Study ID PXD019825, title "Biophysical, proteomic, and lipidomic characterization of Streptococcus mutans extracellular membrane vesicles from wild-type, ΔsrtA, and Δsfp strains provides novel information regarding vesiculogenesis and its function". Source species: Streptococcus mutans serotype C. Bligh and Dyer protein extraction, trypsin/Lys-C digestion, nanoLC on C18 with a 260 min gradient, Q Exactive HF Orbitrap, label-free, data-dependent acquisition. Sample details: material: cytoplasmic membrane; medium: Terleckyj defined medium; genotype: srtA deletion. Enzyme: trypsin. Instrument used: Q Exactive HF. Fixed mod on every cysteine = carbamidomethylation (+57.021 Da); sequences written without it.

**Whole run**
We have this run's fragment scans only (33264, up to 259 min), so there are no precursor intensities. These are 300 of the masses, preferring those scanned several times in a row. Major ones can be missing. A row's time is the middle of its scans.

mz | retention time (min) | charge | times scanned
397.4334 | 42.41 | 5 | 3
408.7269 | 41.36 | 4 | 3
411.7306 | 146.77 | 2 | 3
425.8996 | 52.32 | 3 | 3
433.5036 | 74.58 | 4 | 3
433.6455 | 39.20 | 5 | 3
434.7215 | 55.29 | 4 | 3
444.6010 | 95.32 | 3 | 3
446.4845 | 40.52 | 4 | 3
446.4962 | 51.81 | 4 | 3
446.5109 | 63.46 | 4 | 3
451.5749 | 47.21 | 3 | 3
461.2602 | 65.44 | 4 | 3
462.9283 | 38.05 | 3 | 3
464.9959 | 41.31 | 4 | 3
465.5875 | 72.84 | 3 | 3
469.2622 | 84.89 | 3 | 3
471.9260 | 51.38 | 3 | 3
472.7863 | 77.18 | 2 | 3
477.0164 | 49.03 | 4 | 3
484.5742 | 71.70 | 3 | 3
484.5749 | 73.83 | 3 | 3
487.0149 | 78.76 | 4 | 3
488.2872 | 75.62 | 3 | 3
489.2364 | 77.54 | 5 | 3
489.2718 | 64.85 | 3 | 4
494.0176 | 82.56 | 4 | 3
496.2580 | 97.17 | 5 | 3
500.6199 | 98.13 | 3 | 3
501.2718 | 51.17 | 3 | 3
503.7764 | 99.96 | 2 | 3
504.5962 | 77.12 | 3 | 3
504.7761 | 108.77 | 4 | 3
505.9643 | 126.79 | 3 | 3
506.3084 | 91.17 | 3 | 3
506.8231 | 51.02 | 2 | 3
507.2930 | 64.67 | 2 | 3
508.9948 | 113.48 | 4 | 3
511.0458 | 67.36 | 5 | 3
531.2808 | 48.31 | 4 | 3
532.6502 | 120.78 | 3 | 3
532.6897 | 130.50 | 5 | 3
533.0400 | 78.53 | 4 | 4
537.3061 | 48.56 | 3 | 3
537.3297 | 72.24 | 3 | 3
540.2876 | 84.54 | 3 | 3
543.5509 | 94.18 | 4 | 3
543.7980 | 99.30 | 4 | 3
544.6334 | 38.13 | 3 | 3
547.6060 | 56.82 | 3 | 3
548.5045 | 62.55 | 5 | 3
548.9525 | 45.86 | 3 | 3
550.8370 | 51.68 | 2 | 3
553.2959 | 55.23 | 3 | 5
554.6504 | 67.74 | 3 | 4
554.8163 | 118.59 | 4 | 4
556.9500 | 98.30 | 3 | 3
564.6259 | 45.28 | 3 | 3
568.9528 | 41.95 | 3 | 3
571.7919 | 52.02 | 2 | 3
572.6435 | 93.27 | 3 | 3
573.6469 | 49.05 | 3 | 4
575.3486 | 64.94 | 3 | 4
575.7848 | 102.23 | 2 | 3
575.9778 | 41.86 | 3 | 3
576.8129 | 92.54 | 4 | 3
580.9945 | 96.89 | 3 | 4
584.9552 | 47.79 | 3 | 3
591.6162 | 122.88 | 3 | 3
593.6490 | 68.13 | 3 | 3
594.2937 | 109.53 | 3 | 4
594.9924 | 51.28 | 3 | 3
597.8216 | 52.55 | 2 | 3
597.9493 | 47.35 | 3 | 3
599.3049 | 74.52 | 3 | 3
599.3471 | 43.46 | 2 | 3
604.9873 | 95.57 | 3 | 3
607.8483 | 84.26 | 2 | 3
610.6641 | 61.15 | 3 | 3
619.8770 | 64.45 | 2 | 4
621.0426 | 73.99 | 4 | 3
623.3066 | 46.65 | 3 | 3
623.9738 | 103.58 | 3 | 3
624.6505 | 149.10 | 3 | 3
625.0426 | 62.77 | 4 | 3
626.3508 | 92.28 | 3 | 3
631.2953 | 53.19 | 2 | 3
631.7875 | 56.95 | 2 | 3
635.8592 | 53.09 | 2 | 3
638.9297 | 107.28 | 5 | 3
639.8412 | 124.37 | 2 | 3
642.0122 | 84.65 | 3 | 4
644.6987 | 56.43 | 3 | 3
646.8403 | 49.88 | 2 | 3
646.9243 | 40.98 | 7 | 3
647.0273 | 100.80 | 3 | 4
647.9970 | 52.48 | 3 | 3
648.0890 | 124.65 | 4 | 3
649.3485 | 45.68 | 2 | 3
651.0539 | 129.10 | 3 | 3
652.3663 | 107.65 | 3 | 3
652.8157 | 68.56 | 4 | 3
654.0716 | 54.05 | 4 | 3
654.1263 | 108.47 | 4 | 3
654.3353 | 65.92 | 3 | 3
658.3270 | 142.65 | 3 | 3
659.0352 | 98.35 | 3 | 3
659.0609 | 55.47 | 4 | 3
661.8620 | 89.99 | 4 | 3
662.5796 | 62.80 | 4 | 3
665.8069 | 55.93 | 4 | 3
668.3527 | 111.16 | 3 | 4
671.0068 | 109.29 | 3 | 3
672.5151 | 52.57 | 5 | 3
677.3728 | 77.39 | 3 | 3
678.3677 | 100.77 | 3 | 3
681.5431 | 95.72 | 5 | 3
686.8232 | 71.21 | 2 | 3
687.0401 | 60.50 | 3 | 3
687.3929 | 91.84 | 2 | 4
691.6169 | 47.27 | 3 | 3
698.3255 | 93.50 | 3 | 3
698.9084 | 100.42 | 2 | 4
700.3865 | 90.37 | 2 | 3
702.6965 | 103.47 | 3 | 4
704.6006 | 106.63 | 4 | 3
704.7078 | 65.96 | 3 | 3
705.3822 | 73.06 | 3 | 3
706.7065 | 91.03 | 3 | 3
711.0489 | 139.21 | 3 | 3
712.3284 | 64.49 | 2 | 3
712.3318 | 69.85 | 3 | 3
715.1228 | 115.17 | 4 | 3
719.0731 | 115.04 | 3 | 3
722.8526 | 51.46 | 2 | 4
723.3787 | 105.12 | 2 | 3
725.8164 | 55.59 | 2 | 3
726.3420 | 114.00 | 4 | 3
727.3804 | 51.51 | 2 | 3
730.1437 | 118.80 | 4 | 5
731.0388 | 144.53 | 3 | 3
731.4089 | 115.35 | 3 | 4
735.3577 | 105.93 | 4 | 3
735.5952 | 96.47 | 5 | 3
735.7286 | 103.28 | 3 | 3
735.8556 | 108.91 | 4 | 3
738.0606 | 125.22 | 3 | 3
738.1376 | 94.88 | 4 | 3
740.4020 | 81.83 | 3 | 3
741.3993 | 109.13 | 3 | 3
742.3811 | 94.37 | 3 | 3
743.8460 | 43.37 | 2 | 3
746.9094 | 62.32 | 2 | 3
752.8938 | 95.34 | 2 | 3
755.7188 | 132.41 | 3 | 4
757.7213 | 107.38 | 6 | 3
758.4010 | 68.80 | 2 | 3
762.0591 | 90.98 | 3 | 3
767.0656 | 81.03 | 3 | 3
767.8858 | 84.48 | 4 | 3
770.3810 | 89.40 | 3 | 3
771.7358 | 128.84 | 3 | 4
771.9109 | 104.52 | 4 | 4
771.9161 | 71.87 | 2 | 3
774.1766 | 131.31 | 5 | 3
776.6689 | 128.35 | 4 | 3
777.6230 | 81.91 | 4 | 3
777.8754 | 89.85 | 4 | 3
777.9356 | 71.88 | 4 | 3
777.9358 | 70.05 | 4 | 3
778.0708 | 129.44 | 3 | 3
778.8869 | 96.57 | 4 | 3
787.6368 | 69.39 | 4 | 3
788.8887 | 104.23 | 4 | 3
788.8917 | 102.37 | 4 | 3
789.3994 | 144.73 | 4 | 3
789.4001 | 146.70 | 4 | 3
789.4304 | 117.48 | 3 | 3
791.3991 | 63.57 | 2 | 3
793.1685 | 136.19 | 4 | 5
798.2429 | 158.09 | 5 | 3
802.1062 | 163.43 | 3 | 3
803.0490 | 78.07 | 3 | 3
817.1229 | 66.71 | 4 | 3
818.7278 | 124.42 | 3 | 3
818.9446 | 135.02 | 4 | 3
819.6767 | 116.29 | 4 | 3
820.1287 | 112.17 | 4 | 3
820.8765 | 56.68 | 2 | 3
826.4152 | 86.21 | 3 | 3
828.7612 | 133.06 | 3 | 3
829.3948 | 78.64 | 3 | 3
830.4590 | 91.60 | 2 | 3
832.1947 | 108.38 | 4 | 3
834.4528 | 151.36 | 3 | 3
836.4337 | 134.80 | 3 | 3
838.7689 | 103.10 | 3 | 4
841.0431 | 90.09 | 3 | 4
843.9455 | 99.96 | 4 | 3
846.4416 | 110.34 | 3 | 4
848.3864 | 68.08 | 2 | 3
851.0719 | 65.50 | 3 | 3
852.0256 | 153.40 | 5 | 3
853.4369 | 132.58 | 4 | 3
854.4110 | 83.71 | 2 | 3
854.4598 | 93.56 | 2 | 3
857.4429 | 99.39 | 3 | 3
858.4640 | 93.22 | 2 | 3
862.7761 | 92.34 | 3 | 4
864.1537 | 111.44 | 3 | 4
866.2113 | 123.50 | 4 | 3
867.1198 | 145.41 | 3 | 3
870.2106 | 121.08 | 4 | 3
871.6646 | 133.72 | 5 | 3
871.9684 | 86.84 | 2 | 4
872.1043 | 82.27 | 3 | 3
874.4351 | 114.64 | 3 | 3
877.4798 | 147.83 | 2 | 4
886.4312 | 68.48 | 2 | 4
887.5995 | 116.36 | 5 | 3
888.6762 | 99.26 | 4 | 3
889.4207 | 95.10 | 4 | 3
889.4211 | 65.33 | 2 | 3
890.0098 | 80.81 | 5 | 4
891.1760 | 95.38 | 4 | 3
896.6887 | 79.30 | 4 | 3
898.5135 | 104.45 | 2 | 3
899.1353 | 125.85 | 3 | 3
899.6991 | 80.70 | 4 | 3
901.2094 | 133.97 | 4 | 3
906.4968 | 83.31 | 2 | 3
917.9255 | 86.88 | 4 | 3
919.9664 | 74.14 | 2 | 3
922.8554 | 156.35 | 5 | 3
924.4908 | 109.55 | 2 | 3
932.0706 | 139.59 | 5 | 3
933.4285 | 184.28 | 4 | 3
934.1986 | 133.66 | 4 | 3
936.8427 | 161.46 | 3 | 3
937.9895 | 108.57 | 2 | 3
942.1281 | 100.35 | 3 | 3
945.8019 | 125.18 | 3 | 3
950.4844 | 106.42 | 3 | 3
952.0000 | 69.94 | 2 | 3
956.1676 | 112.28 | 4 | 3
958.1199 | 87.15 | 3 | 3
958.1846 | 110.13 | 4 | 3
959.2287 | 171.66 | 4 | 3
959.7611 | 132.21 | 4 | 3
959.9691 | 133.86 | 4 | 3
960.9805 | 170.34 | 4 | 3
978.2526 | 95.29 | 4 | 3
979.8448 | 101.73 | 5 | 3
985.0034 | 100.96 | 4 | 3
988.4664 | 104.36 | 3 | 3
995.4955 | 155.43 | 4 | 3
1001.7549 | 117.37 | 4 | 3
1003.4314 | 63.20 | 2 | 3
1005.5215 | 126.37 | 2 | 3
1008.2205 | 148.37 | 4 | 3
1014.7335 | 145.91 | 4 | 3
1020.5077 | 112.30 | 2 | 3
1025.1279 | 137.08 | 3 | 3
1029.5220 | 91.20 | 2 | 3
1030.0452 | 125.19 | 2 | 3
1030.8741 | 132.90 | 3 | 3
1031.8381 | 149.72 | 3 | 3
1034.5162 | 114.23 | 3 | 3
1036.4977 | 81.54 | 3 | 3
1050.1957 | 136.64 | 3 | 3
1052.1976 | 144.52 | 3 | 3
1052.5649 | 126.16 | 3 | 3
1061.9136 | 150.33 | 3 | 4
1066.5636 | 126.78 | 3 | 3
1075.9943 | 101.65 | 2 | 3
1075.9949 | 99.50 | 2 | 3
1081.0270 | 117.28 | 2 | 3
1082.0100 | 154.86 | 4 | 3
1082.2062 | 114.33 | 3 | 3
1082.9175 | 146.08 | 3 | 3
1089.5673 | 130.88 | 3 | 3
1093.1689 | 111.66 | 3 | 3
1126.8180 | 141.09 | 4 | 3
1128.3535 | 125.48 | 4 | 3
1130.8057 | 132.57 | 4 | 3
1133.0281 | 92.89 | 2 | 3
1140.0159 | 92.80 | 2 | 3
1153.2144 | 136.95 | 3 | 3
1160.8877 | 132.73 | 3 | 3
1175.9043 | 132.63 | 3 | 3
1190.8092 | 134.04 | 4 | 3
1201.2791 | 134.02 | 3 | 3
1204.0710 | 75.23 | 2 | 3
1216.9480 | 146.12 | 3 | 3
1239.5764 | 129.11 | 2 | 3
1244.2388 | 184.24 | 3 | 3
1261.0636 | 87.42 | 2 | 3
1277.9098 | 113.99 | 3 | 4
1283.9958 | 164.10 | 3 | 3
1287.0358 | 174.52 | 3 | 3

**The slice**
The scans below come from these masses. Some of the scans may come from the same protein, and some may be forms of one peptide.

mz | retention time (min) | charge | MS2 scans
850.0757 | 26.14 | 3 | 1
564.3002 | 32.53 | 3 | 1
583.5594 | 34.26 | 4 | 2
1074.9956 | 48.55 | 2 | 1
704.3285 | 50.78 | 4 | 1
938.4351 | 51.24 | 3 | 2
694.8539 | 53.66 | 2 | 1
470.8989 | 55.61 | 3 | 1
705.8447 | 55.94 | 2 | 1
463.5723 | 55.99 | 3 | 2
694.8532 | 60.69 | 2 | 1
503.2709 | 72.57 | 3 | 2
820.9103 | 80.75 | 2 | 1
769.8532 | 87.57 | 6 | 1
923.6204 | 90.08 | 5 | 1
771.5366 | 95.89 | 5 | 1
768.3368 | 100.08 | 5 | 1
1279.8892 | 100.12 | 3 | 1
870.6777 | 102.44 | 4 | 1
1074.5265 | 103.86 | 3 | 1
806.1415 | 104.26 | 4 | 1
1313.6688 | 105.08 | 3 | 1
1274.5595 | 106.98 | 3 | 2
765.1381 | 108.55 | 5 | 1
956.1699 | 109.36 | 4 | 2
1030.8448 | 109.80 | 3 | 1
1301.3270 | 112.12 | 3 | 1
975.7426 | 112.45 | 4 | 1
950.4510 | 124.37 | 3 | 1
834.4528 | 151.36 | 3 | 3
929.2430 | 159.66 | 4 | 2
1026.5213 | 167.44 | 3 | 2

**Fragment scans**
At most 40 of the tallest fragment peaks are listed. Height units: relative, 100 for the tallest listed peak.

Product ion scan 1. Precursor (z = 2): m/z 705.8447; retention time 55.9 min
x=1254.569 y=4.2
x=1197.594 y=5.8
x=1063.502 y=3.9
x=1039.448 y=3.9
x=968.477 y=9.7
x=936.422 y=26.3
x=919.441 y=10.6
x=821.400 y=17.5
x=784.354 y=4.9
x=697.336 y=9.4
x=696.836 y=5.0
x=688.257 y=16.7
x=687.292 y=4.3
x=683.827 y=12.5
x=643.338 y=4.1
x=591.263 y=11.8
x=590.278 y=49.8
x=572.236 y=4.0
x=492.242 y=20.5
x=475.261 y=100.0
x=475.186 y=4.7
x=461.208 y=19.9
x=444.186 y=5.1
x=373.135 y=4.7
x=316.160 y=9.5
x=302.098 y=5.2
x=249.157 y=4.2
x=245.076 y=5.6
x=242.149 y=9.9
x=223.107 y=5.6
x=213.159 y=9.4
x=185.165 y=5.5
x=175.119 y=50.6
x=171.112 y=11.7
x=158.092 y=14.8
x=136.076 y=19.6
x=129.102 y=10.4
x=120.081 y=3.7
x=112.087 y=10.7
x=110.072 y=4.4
Peaks accounted for:
112.087,Imm-R-NH3
158.092,y1-NH3
171.112,b2
175.119,y1
242.149,b3
302.098,internal-DDA
316.160,y3-NH3
373.135,internal-DDAA
475.261,y5
492.242,b5
696.836,p-H2O^2
697.336,p-NH3^2
821.400,b8
919.441,y9
936.422,b9
Plausible peptides:
1. VAALDLTDDAATGR plus a sodium ion in place of a proton (+21.982 Da), site not determined (weak, 40%)
Source protein: Chaperonin GroEL (groEL, Q8CWW6), if the peptide is right

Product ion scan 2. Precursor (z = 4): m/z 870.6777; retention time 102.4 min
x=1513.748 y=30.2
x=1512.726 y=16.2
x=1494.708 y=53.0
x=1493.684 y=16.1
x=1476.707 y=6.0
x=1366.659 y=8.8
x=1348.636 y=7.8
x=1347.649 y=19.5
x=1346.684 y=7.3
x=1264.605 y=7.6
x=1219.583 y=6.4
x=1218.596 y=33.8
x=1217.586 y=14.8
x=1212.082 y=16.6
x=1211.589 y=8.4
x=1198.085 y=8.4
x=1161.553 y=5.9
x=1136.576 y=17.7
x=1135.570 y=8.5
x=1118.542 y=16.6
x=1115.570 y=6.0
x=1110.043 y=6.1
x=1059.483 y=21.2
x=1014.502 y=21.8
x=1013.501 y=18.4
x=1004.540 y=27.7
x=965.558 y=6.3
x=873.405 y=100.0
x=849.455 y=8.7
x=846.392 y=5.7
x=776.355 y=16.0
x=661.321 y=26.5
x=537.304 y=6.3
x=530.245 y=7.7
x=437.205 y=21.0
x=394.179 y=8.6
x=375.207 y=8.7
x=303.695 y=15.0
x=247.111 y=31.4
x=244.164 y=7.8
Peaks accounted for:
437.205,y7^2
530.245,y8^2
661.321,y5
776.355,y6
873.405,y7
1059.483,y8
1110.043,y17^2
Plausible peptides:
1. NGKTWTQSTEKDFRPLLMTWWPDQETQR (weak, 60%)
Source protein: a variant or close relative of Glucosyltransferase-I (gtfB, P08987), if the peptide is right
Likely co-fragmented peptide: VM[Oxidation]FEGFSNFQAFATK, 2+, precursor 870.40. Ions: b2 247.111, b3 394.179, y5 537.304, y9 1013.501, y11 1217.586

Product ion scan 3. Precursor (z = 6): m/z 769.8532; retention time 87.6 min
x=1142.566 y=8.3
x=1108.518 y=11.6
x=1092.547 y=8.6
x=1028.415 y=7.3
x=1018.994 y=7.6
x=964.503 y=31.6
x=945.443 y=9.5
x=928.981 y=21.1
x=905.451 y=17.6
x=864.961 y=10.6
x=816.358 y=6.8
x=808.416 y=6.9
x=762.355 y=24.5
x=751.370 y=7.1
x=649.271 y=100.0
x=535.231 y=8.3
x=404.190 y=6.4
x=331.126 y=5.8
Peaks accounted for:
404.190,y3
535.231,y4
649.271,y5
751.370,b14^2
762.355,y6
928.981,b17^2
964.503,b18^2
1092.547,b20-NH3^2
Plausible peptides:
1. GIHKNDKAANDHLSILEAWSYDDTPYLHDDGDNMINMDNR (weak, 55%)
2. GIHKNDKAANDHLSILEAWSYNDTPYLHDDGDNMINMDNR picked at isotope +1 (very weak, 5%)
The fragments do not clearly separate these candidates.
Source protein: a variant or close relative of Glucosyltransferase-I (gtfB, P08987), if the peptide is right

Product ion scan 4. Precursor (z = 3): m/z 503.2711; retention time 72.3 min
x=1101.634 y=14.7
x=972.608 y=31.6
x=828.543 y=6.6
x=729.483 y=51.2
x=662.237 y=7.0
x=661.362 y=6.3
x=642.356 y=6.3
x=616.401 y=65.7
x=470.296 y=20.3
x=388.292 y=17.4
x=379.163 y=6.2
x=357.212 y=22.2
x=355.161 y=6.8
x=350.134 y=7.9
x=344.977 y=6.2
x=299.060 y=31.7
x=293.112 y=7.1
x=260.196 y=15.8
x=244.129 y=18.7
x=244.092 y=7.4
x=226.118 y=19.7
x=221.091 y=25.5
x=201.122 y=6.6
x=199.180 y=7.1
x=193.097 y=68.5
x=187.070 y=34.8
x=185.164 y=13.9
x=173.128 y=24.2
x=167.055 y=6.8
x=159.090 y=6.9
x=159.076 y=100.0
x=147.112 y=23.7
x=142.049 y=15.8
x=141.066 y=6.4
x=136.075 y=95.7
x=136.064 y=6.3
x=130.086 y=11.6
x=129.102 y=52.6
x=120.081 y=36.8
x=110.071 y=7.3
Peaks accounted for:
129.102,y1-H2O
130.086,y1-NH3
136.075,Imm-Y
147.112,y1
159.076,a2
187.070,b2
193.097,internal-GY-CO
221.091,internal-GY
244.092,b3
244.129,internal-DK
260.196,y2
293.112,internal-YE
350.134,internal-GYE
357.212,internal-IDK
388.292,y3
470.296,internal-IIDK
616.401,y5
661.362,y12^2
662.237,b7-H2O
729.483,y6
828.543,y7
972.608,y9
Plausible peptides:
1. N[Deamidated]AGYEGSVIIDKLK (strong, 95%)
Source protein: Chaperonin GroEL (groEL, Q8CWW6)

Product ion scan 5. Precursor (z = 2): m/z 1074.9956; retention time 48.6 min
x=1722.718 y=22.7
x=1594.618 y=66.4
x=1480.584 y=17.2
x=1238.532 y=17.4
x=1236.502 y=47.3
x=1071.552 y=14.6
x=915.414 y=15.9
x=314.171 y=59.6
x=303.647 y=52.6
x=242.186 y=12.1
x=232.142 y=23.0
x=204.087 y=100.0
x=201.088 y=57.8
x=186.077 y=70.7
Peaks accounted for:
201.088,b2
232.142,y2
242.186,internal-LK
314.171,b3
1071.552,b10
1480.584,y13
1594.618,y14
1722.718,y15
Plausible peptides:
1. EAILKNEDGTYAYYGNDGR (strong, 90%)
Source protein: a variant or close relative of Glucosyltransferase-I (gtfB, P08987)

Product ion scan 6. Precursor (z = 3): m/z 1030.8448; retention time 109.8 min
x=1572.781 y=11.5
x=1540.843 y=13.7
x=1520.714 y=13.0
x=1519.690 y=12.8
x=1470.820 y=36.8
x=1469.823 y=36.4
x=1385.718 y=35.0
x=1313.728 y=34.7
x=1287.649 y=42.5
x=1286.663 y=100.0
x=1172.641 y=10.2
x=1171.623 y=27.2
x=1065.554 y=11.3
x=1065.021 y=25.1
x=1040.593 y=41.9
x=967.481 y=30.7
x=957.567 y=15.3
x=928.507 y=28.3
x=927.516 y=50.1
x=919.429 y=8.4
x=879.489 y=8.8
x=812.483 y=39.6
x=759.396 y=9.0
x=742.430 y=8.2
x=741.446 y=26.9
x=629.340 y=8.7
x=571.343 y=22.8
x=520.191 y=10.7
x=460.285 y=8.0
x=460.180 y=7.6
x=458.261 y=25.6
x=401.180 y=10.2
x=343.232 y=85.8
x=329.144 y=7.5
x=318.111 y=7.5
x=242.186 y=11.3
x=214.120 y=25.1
Peaks accounted for:
242.186,b2
343.232,y3
401.180,internal-WVD
458.261,y4
571.343,y5
741.446,y7
759.396,b8
812.483,y8
927.516,y9
1040.593,y10
1171.623,y11
1286.663,y12
1385.718,y13
1519.690,b16
Plausible peptides:
1. LKNSSAGTGFNAANGEWVDMIDAGIIDPVK (strong, 90%)
Source protein: Chaperonin GroEL (groEL, Q8CWW6)

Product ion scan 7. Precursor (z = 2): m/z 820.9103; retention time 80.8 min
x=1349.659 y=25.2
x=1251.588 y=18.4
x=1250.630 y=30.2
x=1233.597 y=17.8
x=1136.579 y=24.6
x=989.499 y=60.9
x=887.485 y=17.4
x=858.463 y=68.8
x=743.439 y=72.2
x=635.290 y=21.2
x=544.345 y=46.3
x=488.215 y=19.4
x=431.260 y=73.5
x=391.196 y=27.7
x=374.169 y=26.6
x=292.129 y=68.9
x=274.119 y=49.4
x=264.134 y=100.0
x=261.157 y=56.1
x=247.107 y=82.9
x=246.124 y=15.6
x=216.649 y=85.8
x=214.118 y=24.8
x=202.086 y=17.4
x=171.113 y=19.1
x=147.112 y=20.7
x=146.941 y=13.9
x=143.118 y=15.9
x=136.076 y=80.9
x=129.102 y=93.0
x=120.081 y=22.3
Peaks accounted for:
120.081,Imm-F
129.102,y1-H2O
136.076,Imm-Y
143.118,internal-LG-CO
147.112,y1
171.113,internal-LG
214.118,internal-VN
261.157,y2
264.134,a2
274.119,b2-H2O
292.129,b2
374.169,b3-NH3
391.196,b3
431.260,y4
488.215,b4-NH3
544.345,y5
743.439,y7
858.463,y8
989.499,y9
1136.579,y10
1233.597,y11-NH3
1250.630,y11
Plausible peptides:
1. QYVNFMN[Deamidated]AQLGINK (very strong, 98%)
Source protein: a variant or close relative of Glucosyltransferase-I (gtfB, P08987)

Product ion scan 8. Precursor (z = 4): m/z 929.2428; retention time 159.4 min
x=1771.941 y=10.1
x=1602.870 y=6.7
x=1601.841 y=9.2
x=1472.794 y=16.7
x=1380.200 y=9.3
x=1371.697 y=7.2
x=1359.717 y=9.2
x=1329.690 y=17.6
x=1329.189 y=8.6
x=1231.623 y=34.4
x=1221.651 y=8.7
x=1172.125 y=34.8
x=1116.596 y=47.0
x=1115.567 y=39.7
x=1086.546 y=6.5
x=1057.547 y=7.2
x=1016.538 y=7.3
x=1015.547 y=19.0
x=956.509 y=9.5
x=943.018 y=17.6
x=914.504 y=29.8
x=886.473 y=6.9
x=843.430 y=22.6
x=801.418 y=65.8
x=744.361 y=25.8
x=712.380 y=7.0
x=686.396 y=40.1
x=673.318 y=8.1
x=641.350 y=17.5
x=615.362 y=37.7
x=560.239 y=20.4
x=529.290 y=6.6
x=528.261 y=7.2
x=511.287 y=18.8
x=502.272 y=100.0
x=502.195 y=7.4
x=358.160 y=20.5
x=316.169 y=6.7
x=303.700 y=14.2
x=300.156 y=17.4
Peaks accounted for:
300.156,internal-DIA
316.169,b3
358.160,internal-LED
502.272,y5
560.239,b5
615.362,y6
673.318,b6
686.396,y7
744.361,b7
801.418,y8
843.430,b8
886.473,y17^2
914.504,y9
943.018,y18^2
956.509,b9
1015.547,y10
1057.547,b10
1115.567,y21^2
1116.596,y11
1172.125,y22^2
1221.651,y23^2
1231.623,y12
1329.189,y26^2
1329.690,y26^2 iso1
1359.717,y13
1371.697,b14
1472.794,y14
1601.841,y15
1771.941,y17
Plausible peptides:
1. AMLEDIAVLTGGTVITEDLGLELKDTTIDALGQAAR (very strong, 99%)
Source protein: Chaperonin GroEL (groEL, Q8CWW6)

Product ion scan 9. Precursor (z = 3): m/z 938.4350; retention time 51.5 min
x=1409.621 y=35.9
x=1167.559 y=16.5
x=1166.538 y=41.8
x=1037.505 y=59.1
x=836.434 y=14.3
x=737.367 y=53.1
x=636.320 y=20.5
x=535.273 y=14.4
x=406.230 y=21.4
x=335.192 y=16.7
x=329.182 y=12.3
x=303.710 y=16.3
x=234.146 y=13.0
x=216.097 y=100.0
Peaks accounted for:
216.097,b2
234.146,y2
329.182,b3
335.192,y3
406.230,y4
535.273,y5
636.320,y6
737.367,y7
836.434,y8
1037.505,y10
1409.621,y13
Plausible peptides:
1. SQISNDSNTSVVTANEESNVTTEATSK (strong, 90%)
Source protein: a variant or close relative of Glucosyltransferase-I (gtfB, P08987)

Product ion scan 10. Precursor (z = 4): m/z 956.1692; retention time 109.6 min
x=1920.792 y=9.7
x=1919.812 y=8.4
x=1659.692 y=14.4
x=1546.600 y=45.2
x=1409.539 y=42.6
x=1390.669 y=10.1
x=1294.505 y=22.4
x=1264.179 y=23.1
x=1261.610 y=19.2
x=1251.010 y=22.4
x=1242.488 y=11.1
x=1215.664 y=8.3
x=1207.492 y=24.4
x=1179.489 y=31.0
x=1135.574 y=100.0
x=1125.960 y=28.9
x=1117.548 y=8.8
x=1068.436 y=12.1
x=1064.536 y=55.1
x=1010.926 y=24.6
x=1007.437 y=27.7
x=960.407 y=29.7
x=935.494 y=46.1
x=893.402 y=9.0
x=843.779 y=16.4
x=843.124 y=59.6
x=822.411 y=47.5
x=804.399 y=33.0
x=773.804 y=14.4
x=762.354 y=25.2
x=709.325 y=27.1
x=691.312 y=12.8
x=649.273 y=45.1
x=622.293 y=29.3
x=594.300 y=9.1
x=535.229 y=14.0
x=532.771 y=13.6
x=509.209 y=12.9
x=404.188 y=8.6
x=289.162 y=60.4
Peaks accounted for:
289.162,y2
404.188,y3
509.209,b5
532.771,b10^2
535.229,y4
594.300,a6
622.293,b6
649.273,y5
691.312,b7-H2O
709.325,b7
762.354,y6
773.804,y13^2
804.399,b8-H2O
822.411,b8
893.402,y7
935.494,b9
960.407,y16^2
1007.437,y8
1010.926,y17^2
1064.536,b10
1068.436,y18^2
1125.960,y19^2
1135.574,b11
1179.489,y10
1207.492,y20^2
1242.488,y21-NH3^2
1251.010,y21^2
1294.505,y11
1390.669,b13-H2O
1409.539,y12
1546.600,y13
1659.692,y14
1919.812,y16
Plausible peptides:
1. AANDHLSILEAWSYDDTPYLHDDGDNMINMDNR (very strong, 99%)
Source protein: a variant or close relative of Glucosyltransferase-I (gtfB, P08987)

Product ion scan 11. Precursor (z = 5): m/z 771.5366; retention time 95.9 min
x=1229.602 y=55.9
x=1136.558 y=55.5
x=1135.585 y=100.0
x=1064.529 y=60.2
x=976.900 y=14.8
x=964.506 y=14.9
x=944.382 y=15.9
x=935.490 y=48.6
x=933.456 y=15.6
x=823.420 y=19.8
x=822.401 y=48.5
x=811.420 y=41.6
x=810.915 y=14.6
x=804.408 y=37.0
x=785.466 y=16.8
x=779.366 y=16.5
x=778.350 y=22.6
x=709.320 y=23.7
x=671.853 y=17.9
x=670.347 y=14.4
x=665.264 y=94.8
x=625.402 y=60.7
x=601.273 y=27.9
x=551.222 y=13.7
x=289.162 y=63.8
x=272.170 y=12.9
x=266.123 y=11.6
Against scan 10, the neutral mass is about 32.00 Da heavier. The peaks in common include scan 10's b7, b8, b9, b10, b11 and y2.
Peaks accounted for:
289.162,y2
551.222,y4
665.264,y5
709.320,b7
778.350,y6
804.408,b8-H2O
822.401,b8
935.490,b9
1064.529,b10
1135.585,b11
Plausible peptides:
1. AANDHLSILEAWSYDDTPYLHDDGDNM[Oxidation]INM[Oxidation]DNR (strong, 90%)
Source protein: a variant or close relative of Glucosyltransferase-I (gtfB, P08987)

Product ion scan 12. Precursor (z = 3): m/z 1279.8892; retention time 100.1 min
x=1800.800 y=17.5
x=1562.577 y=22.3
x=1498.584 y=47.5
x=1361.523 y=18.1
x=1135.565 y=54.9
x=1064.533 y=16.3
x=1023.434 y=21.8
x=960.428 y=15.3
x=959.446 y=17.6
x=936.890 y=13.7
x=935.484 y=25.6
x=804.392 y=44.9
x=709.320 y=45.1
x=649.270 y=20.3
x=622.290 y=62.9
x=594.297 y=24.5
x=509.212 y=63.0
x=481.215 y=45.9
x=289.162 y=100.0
Against scan 11, this peptide measures about 16.00 Da lighter. Recurring here: scan 11's b7, b9, b10, b11 and y2. Moved by the same mass: scan 11's y5 to 649.270.
Peaks accounted for:
289.162,y2
481.215,a5
509.212,b5
594.297,a6
622.290,b6
649.270,y5
709.320,b7
804.392,b8-H2O
935.484,b9
1023.434,y8
1064.533,b10
1135.565,b11
1361.523,y12-CH4SO
1498.584,y13-CH4SO
1562.577,y13
Plausible peptides:
1. AANDHLSILEAWSYDDTPYLHDDGDNM[Oxidation]INMDNR (weak, 55%)
2. AANDHLSILEAWSYNDTPYLHDDGDNM[Oxidation]INMDNR picked at isotope +1 (very weak, 30%)
The fragments do not clearly separate these candidates.
Source protein: a variant or close relative of Glucosyltransferase-I (gtfB, P08987), if the peptide is right

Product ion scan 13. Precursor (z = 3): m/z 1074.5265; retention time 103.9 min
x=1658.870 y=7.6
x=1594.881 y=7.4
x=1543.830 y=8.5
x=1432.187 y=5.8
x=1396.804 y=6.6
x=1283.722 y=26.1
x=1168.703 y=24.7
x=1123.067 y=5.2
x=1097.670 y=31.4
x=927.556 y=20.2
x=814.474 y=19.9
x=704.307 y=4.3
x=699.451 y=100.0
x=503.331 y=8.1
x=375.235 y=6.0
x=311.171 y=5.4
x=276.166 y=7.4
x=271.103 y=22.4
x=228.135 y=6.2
Peaks accounted for:
271.103,b3-H2O
276.166,y2
375.235,y3
503.331,y4
699.451,y6
704.307,b8-H2O
814.474,y7
927.556,y8
1097.670,y10
1168.703,y11
1283.722,y12
1396.804,y13
1543.830,y14
1594.881,y15-CH4SO
1658.870,y15
Plausible peptides:
1. NSSAGTGFNAANGEWVDM[Oxidation]IDAGIIDPVKVTR (strong, 90%)
Source protein: Chaperonin GroEL (groEL, Q8CWW6)

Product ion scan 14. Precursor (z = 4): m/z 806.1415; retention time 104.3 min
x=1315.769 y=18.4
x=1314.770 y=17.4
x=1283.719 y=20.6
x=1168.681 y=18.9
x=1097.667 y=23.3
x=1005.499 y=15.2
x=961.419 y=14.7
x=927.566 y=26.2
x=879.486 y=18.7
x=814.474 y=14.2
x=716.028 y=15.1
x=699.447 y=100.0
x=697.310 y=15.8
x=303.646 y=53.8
The same neutral mass as scan 13, at another charge and at about the same time. Shared peaks include that scan's y6, y7, y8, y10 and y12.
Peaks accounted for:
699.447,y6
814.474,y7
879.486,y16^2
927.566,y8
961.419,b11-NH3
1097.667,y10
1283.719,y12
Plausible peptides:
1. NSSAGTGFNAANGEWVDM[Oxidation]IDAGIIDPVKVTR (weak, 60%)
Source protein: Chaperonin GroEL (groEL, Q8CWW6), if the peptide is right

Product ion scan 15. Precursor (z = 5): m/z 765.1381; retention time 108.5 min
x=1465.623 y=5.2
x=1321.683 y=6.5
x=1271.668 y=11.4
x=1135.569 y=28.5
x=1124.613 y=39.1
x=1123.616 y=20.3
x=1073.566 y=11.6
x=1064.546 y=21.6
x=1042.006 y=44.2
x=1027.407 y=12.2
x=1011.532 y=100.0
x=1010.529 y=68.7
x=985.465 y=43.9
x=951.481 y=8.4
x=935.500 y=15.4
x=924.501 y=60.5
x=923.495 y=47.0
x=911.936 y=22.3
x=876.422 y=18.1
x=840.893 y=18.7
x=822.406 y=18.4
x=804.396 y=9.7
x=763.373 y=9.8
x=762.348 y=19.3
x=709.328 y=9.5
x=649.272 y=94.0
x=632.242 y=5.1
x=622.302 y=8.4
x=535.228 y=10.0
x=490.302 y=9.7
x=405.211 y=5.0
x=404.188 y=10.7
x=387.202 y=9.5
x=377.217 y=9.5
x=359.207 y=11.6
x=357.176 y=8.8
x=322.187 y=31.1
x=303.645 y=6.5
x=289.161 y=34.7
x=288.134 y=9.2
The same neutral mass as scan 10, at another charge. Shared peaks include scan 10's b9, b10, b11, y2, y3, y4, y5 and y6.
Peaks accounted for:
289.161,y2
404.188,y3
535.228,y4
622.302,b6
632.242,y5-NH3
649.272,y5
709.328,b7
762.348,y6
804.396,b8-H2O
822.406,b8
935.500,b9
1064.546,b10
1135.569,b11
Plausible peptides:
1. AANDHLSILEAWSYDDTPYLHDDGDNMINMDNR (moderate, 70%)
2. AANDHLSILEAWSYNDTPYLHDDGDNMINMDNR picked at isotope +1 (very weak, 20%)
The fragments do not clearly separate these candidates.
Source protein: a variant or close relative of Glucosyltransferase-I (gtfB, P08987), if the peptide is right

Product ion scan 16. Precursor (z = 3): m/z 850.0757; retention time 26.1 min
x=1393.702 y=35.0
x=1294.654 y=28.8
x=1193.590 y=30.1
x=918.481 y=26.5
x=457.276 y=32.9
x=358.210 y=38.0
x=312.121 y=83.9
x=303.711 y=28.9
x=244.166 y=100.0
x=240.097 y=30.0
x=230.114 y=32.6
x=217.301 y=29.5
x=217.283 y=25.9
Peaks accounted for:
230.114,a2
240.097,b2-H2O
244.166,y2
312.121,b3-NH3
358.210,y3
457.276,y4
918.481,y9
1193.590,y12
1294.654,y13
1393.702,y14
Plausible peptides:
1. QEAASSQTNHTVTTSSSSTSVVNPK (strong, 90%)
Source protein: a variant or close relative of Glucosyltransferase-I (gtfB, P08987)

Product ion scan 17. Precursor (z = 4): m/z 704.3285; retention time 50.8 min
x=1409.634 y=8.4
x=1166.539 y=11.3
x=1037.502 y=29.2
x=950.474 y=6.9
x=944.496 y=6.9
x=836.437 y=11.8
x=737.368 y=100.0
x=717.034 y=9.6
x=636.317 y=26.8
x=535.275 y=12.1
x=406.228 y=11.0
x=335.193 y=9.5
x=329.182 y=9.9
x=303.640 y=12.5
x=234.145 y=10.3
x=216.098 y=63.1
Peaks accounted for:
216.098,b2
234.145,y2
329.182,b3
335.193,y3
406.228,y4
535.275,y5
636.317,y6
737.368,y7
836.437,y8
950.474,y9
1037.502,y10
1166.539,y11
1409.634,y13
Plausible peptides:
1. SQISNDSNTSVVTANEESNVTTEATSK picked at isotope +1 (strong, 90%)
Source protein: a variant or close relative of Glucosyltransferase-I (gtfB, P08987)

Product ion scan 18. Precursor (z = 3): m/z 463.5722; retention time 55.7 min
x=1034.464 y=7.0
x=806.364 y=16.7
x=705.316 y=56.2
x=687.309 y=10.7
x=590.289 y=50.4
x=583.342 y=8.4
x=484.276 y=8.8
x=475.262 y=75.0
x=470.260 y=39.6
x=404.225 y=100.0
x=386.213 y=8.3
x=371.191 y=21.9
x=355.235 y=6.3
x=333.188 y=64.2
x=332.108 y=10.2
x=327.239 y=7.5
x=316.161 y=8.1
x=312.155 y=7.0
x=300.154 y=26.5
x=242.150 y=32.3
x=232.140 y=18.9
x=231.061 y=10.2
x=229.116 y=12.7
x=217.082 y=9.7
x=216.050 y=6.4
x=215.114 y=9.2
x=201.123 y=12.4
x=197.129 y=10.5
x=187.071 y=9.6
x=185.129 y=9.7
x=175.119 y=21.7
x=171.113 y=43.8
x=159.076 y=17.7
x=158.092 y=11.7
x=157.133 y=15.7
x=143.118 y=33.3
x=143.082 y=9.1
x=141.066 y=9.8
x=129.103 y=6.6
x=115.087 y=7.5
Peaks accounted for:
115.087,internal-AA-CO
141.066,internal-TG-H2O
143.082,internal-AA
143.118,a2
157.133,internal-AL-CO
158.092,y1-NH3
159.076,internal-TG
171.113,b2
175.119,y1
185.129,internal-AL
187.071,internal-DA
201.123,internal-LD-CO
215.114,y2-NH3
217.082,internal-TD
229.116,internal-LD
231.061,internal-DD
232.140,y2
242.150,b3
300.154,internal-ALD
316.161,y3-NH3
327.239,a4
332.108,internal-TDD
333.188,y3
355.235,b4
371.191,internal-AALD
386.213,y4-H2O
404.225,y4
470.260,b5
475.262,y5
583.342,b6
590.289,y6
687.309,y7-H2O
705.316,y7
806.364,y8
Plausible peptides:
1. VAALDLTDDAATGR (very strong, 99%)
Source protein: Chaperonin GroEL (groEL, Q8CWW6)

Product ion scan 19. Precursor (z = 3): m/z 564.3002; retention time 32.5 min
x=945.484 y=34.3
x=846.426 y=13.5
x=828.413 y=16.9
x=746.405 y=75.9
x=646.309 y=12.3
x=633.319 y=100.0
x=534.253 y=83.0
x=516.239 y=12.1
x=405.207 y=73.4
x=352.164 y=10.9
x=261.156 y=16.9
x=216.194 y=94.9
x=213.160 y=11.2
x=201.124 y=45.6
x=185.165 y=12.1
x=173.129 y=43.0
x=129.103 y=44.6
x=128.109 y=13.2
Peaks accounted for:
129.103,y1-H2O
173.129,a2
185.165,internal-VI-CO
201.124,b2
213.160,internal-VI
261.156,y3
405.207,y5
516.239,y6-H2O
534.253,y6
633.319,y7
746.405,y8
828.413,b8-H2O
846.426,b8
945.484,b9
Plausible peptides:
1. VTVDKDSTVIVEGSGGK (strong, 90%)
Source protein: Chaperonin GroEL (groEL, Q8CWW6)

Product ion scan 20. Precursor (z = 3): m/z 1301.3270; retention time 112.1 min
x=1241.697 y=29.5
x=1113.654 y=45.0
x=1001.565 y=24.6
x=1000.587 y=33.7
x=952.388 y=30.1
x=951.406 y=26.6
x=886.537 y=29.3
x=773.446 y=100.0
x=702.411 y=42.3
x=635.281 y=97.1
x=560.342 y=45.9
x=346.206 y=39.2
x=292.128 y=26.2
Peaks accounted for:
292.128,b2
346.206,y3
560.342,y5
635.281,b5-NH3
702.411,y7
773.446,y8
886.537,y9
951.406,b8-NH3
1000.587,y10
1113.654,y11
1241.697,y12
Plausible peptides:
1. QYVNFMNAQLGINKTYDDTSNQLQLNIAAATIQAK picked at isotope +2 (moderate, 65%)
2. QYVN[Deamidated]FMNAQLGINKTYDDTSNQLQLNIAAATIQAK picked at isotope +1 (very weak, 10%)
3. QYVNFMN[Deamidated]AQLGINKTYDDTSNQLQLNIAAATIQAK picked at isotope +1 (very weak, 5%)
Either deamidation, or the instrument picked a heavier isotope.
Source protein: a variant or close relative of Glucosyltransferase-I (gtfB, P08987), if the peptide is right

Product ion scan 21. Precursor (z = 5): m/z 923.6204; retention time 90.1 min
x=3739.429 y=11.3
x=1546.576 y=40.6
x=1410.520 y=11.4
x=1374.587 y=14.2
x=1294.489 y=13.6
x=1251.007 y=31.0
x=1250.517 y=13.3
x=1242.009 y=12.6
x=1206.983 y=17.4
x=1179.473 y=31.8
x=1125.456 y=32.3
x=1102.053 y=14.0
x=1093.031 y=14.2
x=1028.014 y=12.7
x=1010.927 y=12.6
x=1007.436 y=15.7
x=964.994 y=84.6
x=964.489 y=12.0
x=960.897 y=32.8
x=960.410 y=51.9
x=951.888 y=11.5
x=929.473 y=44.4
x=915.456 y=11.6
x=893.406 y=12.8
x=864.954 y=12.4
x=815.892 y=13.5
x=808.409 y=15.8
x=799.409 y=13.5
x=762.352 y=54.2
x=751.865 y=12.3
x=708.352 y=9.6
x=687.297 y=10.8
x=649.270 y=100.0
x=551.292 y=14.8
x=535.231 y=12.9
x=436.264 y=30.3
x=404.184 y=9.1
Against scan 10, this peptide measures about 792.42 Da heavier. The peaks in common include scan 10's y6, y7, y8, y10, y13, y16^2, y17^2 and y21^2.
Peaks accounted for:
404.184,y3
436.264,b4
535.231,y4
649.270,y5
762.352,y6
799.409,b15-NH3^2
893.406,y7
951.888,y16-NH3^2
960.410,y16^2
964.489,b18^2
1007.436,y8
1010.927,y17^2
1179.473,y10
1242.009,y21-H2O^2
1251.007,y21^2
1546.576,y13
Plausible peptides:
1. GIHKNDKAANDHLSILEAWSYDDTPYLHDDGDNMINMDNR (moderate, 75%)
2. GIHKNDKAANDHLSILEAWSYNDTPYLHDDGDNMINMDNR picked at isotope +1 (very weak, 15%)
The fragments do not clearly separate these candidates.
Source protein: a variant or close relative of Glucosyltransferase-I (gtfB, P08987), if the peptide is right

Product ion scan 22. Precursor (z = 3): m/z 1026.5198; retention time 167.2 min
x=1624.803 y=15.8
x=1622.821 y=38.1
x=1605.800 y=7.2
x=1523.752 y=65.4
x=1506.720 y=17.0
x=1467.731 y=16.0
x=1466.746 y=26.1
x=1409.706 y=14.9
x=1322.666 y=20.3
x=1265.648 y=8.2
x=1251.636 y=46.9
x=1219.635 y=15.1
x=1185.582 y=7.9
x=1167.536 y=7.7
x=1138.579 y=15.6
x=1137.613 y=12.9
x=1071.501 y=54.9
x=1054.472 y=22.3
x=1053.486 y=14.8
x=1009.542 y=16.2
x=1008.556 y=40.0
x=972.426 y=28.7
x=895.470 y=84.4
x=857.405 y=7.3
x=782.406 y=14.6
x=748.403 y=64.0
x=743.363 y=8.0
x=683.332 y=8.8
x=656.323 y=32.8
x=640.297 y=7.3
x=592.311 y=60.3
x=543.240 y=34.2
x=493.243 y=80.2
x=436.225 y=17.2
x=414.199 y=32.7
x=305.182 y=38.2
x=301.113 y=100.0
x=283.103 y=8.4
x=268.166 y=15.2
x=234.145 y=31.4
Peaks accounted for:
234.145,y2
283.103,b3-H2O
301.113,b3
305.182,y3
414.199,b4
436.225,y4
493.243,y5
543.240,b5
592.311,y6
656.323,b6
743.363,b7
748.403,y8
857.405,b8
895.470,y9
972.426,b9
1008.556,y10
1053.486,b10-H2O
1054.472,b10-NH3
1071.501,b10
1137.613,y11
1251.636,y12
1322.666,y13
1409.706,y14
1466.746,y15
1506.720,y16-NH3
1523.752,y16
1605.800,y17-NH3
1622.821,y17
Plausible peptides:
1. DGQIELSNDVIATVVGGSANEIFGVVGMASK (very strong, 99%)
Source protein: Asp23/Gls24 family envelope stress response protein (IGS65_006670, A0AAX1K0X0)

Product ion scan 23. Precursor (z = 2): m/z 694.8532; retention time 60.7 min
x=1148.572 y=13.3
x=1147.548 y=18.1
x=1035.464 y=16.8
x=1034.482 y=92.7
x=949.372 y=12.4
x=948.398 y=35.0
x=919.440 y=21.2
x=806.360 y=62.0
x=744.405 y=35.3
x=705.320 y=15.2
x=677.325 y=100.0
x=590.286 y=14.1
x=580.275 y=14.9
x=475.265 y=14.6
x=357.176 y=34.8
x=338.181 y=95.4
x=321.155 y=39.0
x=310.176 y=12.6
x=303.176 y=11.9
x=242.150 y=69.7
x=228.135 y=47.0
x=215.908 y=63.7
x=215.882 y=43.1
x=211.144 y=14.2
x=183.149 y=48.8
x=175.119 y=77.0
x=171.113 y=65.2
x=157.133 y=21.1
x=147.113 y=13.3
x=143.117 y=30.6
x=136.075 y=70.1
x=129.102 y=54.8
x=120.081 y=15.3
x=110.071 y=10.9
The same neutral mass as scan 18, at another charge, but 5 min later. The peaks in common include scan 18's b2, b3, y1, y5, y6, y7 and y8.
Peaks accounted for:
143.117,a2
171.113,b2
175.119,y1
242.150,b3
475.265,y5
590.286,y6
705.320,y7
806.360,y8
919.440,y9
1034.482,y10
1147.548,y11
Plausible peptides:
1. VAALDLTDDAATGR (very strong, 99%)
Source protein: Chaperonin GroEL (groEL, Q8CWW6)

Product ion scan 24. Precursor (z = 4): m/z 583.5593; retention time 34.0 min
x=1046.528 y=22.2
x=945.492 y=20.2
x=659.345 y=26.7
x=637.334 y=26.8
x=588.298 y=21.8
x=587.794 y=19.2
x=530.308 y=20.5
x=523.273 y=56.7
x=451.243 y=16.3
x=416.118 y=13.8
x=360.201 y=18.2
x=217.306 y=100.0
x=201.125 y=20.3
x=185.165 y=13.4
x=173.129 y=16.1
Peaks accounted for:
173.129,a2
201.125,b2
360.201,y3
451.243,y9^2
523.273,y11^2
530.308,y5
587.794,y12^2
588.298,y12^2 iso1
637.334,y13^2
659.345,y6
945.492,b9
Plausible peptides:
1. VTVDKDSTVIVEGSGGKEAVANR (strong, 90%)
Source protein: Chaperonin GroEL (groEL, Q8CWW6)

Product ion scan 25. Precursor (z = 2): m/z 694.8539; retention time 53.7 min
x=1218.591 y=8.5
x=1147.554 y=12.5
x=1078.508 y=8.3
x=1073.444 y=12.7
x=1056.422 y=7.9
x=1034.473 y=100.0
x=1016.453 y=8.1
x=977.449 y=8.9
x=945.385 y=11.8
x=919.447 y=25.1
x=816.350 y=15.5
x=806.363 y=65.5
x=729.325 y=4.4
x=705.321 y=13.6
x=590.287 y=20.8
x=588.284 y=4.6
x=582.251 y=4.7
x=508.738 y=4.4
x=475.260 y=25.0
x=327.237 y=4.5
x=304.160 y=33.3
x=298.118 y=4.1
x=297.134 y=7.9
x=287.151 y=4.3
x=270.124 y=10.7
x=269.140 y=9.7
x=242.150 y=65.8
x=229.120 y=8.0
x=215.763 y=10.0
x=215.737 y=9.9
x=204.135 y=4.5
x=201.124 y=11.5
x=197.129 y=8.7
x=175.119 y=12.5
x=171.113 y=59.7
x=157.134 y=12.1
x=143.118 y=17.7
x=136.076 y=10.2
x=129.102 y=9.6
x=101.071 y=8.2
The same precursor as scan 23, but 7 min earlier. The peaks in common include scan 23's y1, y5, y6, y7, y8, y9, y10 and y11.
Peaks accounted for:
143.118,a2
171.113,b2
175.119,y1
201.124,internal-LD-CO
229.120,internal-LD
242.150,b3
475.260,y5
508.738,y10-H2O^2
590.287,y6
705.321,y7
806.363,y8
919.447,y9
1016.453,y10-H2O
1034.473,y10
1147.554,y11
1218.591,y12
Plausible peptides:
1. VAALDLTDDAATGR (very strong, 99%)
Source protein: Chaperonin GroEL (groEL, Q8CWW6)

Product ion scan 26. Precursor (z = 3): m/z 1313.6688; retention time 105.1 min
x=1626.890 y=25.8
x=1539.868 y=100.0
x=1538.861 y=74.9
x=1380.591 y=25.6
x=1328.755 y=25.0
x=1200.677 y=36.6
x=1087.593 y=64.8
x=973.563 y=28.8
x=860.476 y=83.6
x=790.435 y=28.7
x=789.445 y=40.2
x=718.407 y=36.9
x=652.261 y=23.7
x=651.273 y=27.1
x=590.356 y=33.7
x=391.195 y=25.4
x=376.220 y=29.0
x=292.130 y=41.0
Peaks accounted for:
292.130,b2
376.220,y3
391.195,b3
590.356,y5
651.273,b5-NH3
718.407,y6
789.445,y7
860.476,y8
973.563,y9
1087.593,y10
1200.677,y11
1328.755,y12
1538.861,y14
1539.868,y14 iso1
Plausible peptides:
1. QYVNYM[Oxidation]NGQLGIHQTYNTATSPLQLNLAAQTIQTK (strong, 90%)
Source protein: a variant or close relative of Glucosyltransferase-I (gtfB, P08987)

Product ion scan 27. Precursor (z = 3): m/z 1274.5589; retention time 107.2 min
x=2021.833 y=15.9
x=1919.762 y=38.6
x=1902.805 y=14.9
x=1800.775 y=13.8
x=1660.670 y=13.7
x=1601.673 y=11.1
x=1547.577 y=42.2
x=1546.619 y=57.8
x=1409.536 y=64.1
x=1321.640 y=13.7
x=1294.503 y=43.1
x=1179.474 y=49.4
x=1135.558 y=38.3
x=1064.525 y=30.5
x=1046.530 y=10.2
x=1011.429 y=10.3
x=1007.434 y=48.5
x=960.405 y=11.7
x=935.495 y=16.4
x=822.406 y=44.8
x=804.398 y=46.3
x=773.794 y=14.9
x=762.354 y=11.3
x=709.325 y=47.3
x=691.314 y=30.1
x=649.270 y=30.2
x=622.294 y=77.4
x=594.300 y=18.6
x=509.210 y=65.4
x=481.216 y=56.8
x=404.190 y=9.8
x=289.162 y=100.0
The same neutral mass as scan 10, at another charge, but 2 min earlier. Shared peaks include scan 10's y6, y8, y10, y11, y12, y13, y13^2 and y16^2.
Peaks accounted for:
289.162,y2
404.190,y3
481.216,a5
509.210,b5
594.300,a6
622.294,b6
649.270,y5
691.314,b7-H2O
709.325,b7
762.354,y6
773.794,y13^2
804.398,b8-H2O
822.406,b8
935.495,b9
960.405,y16^2
1007.434,y8
1046.530,b10-H2O
1064.525,b10
1135.558,b11
1179.474,y10
1294.503,y11
1321.640,b12
1409.536,y12
1546.619,y13
1902.805,y16-NH3
Plausible peptides:
1. AANDHLSILEAWSYDDTPYLHDDGDNMINMDNR (moderate, 70%)
2. AANDHLSILEAWSYNDTPYLHDDGDNMINMDNR picked at isotope +1 (very weak, 30%)
The fragments do not clearly separate these candidates.
Source protein: a variant or close relative of Glucosyltransferase-I (gtfB, P08987), if the peptide is right

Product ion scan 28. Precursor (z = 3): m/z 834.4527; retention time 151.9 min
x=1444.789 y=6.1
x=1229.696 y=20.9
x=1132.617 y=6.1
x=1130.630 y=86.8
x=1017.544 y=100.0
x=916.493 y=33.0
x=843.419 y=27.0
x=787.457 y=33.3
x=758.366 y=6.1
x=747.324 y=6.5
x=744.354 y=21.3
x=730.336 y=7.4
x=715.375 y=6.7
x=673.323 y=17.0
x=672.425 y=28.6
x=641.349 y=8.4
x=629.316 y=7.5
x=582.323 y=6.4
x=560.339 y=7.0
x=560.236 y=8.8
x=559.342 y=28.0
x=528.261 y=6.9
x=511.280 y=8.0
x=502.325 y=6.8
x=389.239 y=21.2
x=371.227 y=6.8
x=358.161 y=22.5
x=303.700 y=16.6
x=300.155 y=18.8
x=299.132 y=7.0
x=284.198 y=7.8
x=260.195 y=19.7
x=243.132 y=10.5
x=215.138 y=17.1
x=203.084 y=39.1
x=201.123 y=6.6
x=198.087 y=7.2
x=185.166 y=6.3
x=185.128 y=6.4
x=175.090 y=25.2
Relative to scan 8, this peptide measures about 1212.61 Da lighter. Recurring here: scan 8's b5, b6, b7 and b8. Shifted by that mass: scan 8's y14 to 260.195 (y2 here), y15 to 389.239 (y3 here), y17 to 559.342 (y5 here).
Peaks accounted for:
175.090,a2
185.128,internal-IA
201.123,internal-TV
203.084,b2
215.138,internal-LT
243.132,internal-LE
260.195,y2
284.198,internal-IAV
300.155,internal-DIA
358.161,internal-LED
371.227,y3-H2O
389.239,y3
502.325,y4
559.342,y5
560.236,b5
672.425,y6
673.323,b6
744.354,b7
787.457,y7
843.419,b8
916.493,y8
1017.544,y9
1130.630,y10
1229.696,y11
1444.789,y14
Plausible peptides:
1. AMLEDIAVLTGGTVITEDLGLELK (very strong, 99%)
Source protein: Chaperonin GroEL (groEL, Q8CWW6)

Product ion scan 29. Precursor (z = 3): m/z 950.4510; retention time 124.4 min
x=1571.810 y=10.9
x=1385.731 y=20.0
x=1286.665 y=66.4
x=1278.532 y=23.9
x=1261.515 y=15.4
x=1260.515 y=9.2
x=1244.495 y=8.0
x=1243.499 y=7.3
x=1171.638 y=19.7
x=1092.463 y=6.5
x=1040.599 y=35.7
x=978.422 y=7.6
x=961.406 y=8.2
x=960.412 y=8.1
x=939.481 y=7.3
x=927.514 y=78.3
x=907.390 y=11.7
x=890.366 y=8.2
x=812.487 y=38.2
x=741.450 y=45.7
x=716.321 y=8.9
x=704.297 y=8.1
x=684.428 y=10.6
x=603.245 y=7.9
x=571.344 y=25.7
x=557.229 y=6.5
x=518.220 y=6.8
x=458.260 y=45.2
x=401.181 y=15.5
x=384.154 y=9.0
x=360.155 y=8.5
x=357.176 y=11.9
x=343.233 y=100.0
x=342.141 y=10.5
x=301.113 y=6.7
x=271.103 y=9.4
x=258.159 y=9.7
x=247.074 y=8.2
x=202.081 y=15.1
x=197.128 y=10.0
Compared with scan 6, this peptide measures about 241.18 Da lighter. The peaks in common include that scan's y5, y7, y8, y9, y10, y11, y12 and y13. Moved by the same mass: scan 6's b8 to 518.220 (b6 here), b16 to 1278.532 (b14 here).
Peaks accounted for:
197.128,internal-PV
202.081,b2
247.074,internal-DM
271.103,b3-H2O
301.113,internal-NGE
342.141,b4-H2O
343.233,y3
357.176,internal-IDAG
360.155,b4
401.181,internal-WVD
458.260,y4
518.220,b6
557.229,b7-H2O
571.344,y5
684.428,y6
704.297,b8-H2O
741.450,y7
812.487,y8
890.366,b10-NH3
907.390,b10
927.514,y9
960.412,b11-H2O
961.406,b11-NH3
978.422,b11
1040.599,y10
1092.463,b12
1171.638,y11
1260.515,b14-H2O
1261.515,b14-NH3
1278.532,b14
1286.665,y12
1385.731,y13
1571.810,y14
Plausible peptides:
1. NSSAGTGFNAANGEWVDMIDAGIIDPVK (very strong, 99%)
Source protein: Chaperonin GroEL (groEL, Q8CWW6)

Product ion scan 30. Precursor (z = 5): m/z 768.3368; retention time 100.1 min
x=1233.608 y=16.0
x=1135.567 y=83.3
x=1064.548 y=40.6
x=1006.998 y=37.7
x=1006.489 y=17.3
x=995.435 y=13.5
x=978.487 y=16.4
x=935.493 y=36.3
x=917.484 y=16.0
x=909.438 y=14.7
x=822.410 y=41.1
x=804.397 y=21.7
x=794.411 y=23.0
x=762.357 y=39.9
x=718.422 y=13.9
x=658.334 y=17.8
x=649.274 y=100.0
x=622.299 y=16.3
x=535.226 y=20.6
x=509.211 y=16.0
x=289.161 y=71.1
Against scan 11, this peptide measures about 16.00 Da lighter. The peaks in common include scan 11's b8, b9, b10, b11 and y2. Moved by the same mass: that scan's y4 to 535.226, y5 to 649.274, y6 to 762.357.
Peaks accounted for:
289.161,y2
509.211,b5
535.226,y4
622.299,b6
649.274,y5
762.357,y6
794.411,a8
804.397,b8-H2O
822.410,b8
917.484,b9-H2O
935.493,b9
1064.548,b10
1135.567,b11
Plausible peptides:
1. AANDHLSILEAWSYDDTPYLHDDGDNM[Oxidation]INMDNR (moderate, 75%)
2. AANDHLSILEAWSYNDTPYLHDDGDNM[Oxidation]INMDNR picked at isotope +1 (very weak, 15%)
The fragments do not clearly separate these candidates.
Source protein: a variant or close relative of Glucosyltransferase-I (gtfB, P08987), if the peptide is right

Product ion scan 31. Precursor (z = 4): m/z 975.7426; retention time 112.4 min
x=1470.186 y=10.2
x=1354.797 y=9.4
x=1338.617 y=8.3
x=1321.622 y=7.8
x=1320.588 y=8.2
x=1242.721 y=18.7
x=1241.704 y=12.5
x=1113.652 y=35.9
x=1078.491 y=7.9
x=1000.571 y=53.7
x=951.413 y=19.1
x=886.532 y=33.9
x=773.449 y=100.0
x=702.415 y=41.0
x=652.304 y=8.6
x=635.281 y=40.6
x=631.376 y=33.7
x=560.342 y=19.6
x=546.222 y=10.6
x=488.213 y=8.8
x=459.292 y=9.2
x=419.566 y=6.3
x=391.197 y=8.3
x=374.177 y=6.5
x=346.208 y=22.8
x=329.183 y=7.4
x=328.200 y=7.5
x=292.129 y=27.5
Peaks accounted for:
292.129,b2
329.183,y3-NH3
346.208,y3
374.177,b3-NH3
391.197,b3
459.292,y4
488.213,b4-NH3
560.342,y5
631.376,y6
635.281,b5-NH3
652.304,b5
702.415,y7
773.449,y8
886.532,y9
951.413,b8-NH3
1000.571,y10
1078.491,b9-H2O
1113.652,y11
1241.704,y12
1321.622,b23-NH3^2
1354.797,y13
Plausible peptides:
1. QYVNFMNAQLGINKTYDDTSNQLQLNIAAATIQAK (strong, 90%)
Source protein: a variant or close relative of Glucosyltransferase-I (gtfB, P08987)

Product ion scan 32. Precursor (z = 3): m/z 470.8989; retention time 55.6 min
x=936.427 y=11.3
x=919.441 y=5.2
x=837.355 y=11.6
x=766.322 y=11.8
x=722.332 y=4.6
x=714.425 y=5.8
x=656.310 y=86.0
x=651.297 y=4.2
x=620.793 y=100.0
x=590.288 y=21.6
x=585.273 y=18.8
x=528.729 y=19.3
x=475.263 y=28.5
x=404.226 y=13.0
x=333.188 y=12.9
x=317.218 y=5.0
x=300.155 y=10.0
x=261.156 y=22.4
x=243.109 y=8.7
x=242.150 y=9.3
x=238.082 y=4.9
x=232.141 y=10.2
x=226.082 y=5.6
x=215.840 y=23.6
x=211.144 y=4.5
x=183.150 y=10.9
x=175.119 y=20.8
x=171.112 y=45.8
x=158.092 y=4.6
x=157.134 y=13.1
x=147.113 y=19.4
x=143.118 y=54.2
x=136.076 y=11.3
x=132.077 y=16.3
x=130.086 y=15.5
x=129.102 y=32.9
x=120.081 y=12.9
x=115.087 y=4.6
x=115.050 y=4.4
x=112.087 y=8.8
Compared with scan 18, the neutral mass is about 21.98 Da heavier. The peaks in common include scan 18's b2, b3, y1, y2, y3, y4, y5 and y6.
Peaks accounted for:
112.087,Imm-R-NH3
143.118,a2
158.092,y1-NH3
171.112,b2
175.119,y1
232.141,y2
242.150,b3
333.188,y3
404.226,y4
475.263,y5
528.729,y10^2
585.273,y11^2
590.288,y6
620.793,y12^2
656.310,y13^2
919.441,y9
936.427,b9
Plausible peptides:
1. VAALDLTDDAATGR, carrying a sodium ion in place of a proton (+21.982 Da) at an undetermined site (strong, 90%)
Source protein: Chaperonin GroEL (groEL, Q8CWW6)

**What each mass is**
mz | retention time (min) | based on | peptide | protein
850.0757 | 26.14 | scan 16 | QEAASSQTNHTVTTSSSSTSVVNPK | a variant or close relative of gtfB
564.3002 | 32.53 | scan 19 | VTVDKDSTVIVEGSGGK | groEL
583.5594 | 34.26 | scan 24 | VTVDKDSTVIVEGSGGKEAVANR | groEL
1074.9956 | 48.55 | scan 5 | EAILKNEDGTYAYYGNDGR | a variant or close relative of gtfB
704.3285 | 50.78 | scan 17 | SQISNDSNTSVVTANEESNVTTEATSK picked at isotope +1 | a variant or close relative of gtfB
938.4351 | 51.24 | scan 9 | SQISNDSNTSVVTANEESNVTTEATSK | a variant or close relative of gtfB
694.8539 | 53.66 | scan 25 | VAALDLTDDAATGR | groEL
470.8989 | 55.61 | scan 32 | VAALDLTDDAATGR and a sodium ion in place of a proton (+21.982 Da), position not fixed by the fragments | groEL
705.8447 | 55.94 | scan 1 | VAALDLTDDAATGR with a sodium ion in place of a proton (+21.982 Da); the site is not settled (only a guess) | groEL, if the peptide is right
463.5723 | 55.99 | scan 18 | VAALDLTDDAATGR | groEL
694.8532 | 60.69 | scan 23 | VAALDLTDDAATGR | groEL
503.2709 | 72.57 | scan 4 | N[Deamidated]AGYEGSVIIDKLK | groEL
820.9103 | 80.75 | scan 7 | QYVNFMN[Deamidated]AQLGINK | a variant or close relative of gtfB
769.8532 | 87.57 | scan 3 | GIHKNDKAANDHLSILEAWSYDDTPYLHDDGDNMINMDNR (uncertain) | a variant or close relative of gtfB, if the peptide is right
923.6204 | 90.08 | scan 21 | GIHKNDKAANDHLSILEAWSYDDTPYLHDDGDNMINMDNR (uncertain) | a variant or close relative of gtfB, if the peptide is right
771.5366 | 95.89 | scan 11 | AANDHLSILEAWSYDDTPYLHDDGDNM[Oxidation]INM[Oxidation]DNR | a variant or close relative of gtfB
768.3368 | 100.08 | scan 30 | AANDHLSILEAWSYDDTPYLHDDGDNM[Oxidation]INMDNR (uncertain) | a variant or close relative of gtfB, if the peptide is right
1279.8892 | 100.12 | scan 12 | AANDHLSILEAWSYDDTPYLHDDGDNM[Oxidation]INMDNR (uncertain) | a variant or close relative of gtfB, if the peptide is right
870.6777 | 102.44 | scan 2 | NGKTWTQSTEKDFRPLLMTWWPDQETQR (uncertain) | a variant or close relative of gtfB, if the peptide is right
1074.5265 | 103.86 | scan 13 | NSSAGTGFNAANGEWVDM[Oxidation]IDAGIIDPVKVTR | groEL
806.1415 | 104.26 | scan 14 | NSSAGTGFNAANGEWVDM[Oxidation]IDAGIIDPVKVTR (uncertain) | groEL, if the peptide is right
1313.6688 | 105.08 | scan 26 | QYVNYM[Oxidation]NGQLGIHQTYNTATSPLQLNLAAQTIQTK | a variant or close relative of gtfB
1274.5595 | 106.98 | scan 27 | AANDHLSILEAWSYDDTPYLHDDGDNMINMDNR (uncertain) | a variant or close relative of gtfB, if the peptide is right
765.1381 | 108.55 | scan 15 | AANDHLSILEAWSYDDTPYLHDDGDNMINMDNR (uncertain) | a variant or close relative of gtfB, if the peptide is right
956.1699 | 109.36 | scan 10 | AANDHLSILEAWSYDDTPYLHDDGDNMINMDNR | a variant or close relative of gtfB
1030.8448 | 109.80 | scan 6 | LKNSSAGTGFNAANGEWVDMIDAGIIDPVK | groEL
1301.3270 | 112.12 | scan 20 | QYVNFMNAQLGINKTYDDTSNQLQLNIAAATIQAK picked at isotope +2 (uncertain) | a variant or close relative of gtfB, if the peptide is right
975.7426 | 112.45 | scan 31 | QYVNFMNAQLGINKTYDDTSNQLQLNIAAATIQAK | a variant or close relative of gtfB
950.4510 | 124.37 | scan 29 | NSSAGTGFNAANGEWVDMIDAGIIDPVK | groEL
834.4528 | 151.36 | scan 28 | AMLEDIAVLTGGTVITEDLGLELK | groEL
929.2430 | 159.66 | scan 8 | AMLEDIAVLTGGTVITEDLGLELKDTTIDALGQAAR | groEL
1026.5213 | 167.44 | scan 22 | DGQIELSNDVIATVVGGSANEIFGVVGMASK | Asp23/Gls24 family envelope stress response protein (A0AAX1K0X0)

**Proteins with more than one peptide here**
- Scans 4, 6, 8, 13, 18, 19, 23, 24, 25, 28, 29 and 32: 9 peptides of Chaperonin GroEL (groEL, Q8CWW6). These scans cover residues 285-343, 424-437 and 454-498 of its 542 residues. Scans 1 and 14 may belong here too.
- Scans 5, 7, 9, 10, 11, 16, 17, 26 and 31: 7 peptides of Glucosyltransferase-I (gtfB, P08987) or of its close relatives. Scans 2, 3, 12, 15, 20, 21, 27 and 30 may belong here too.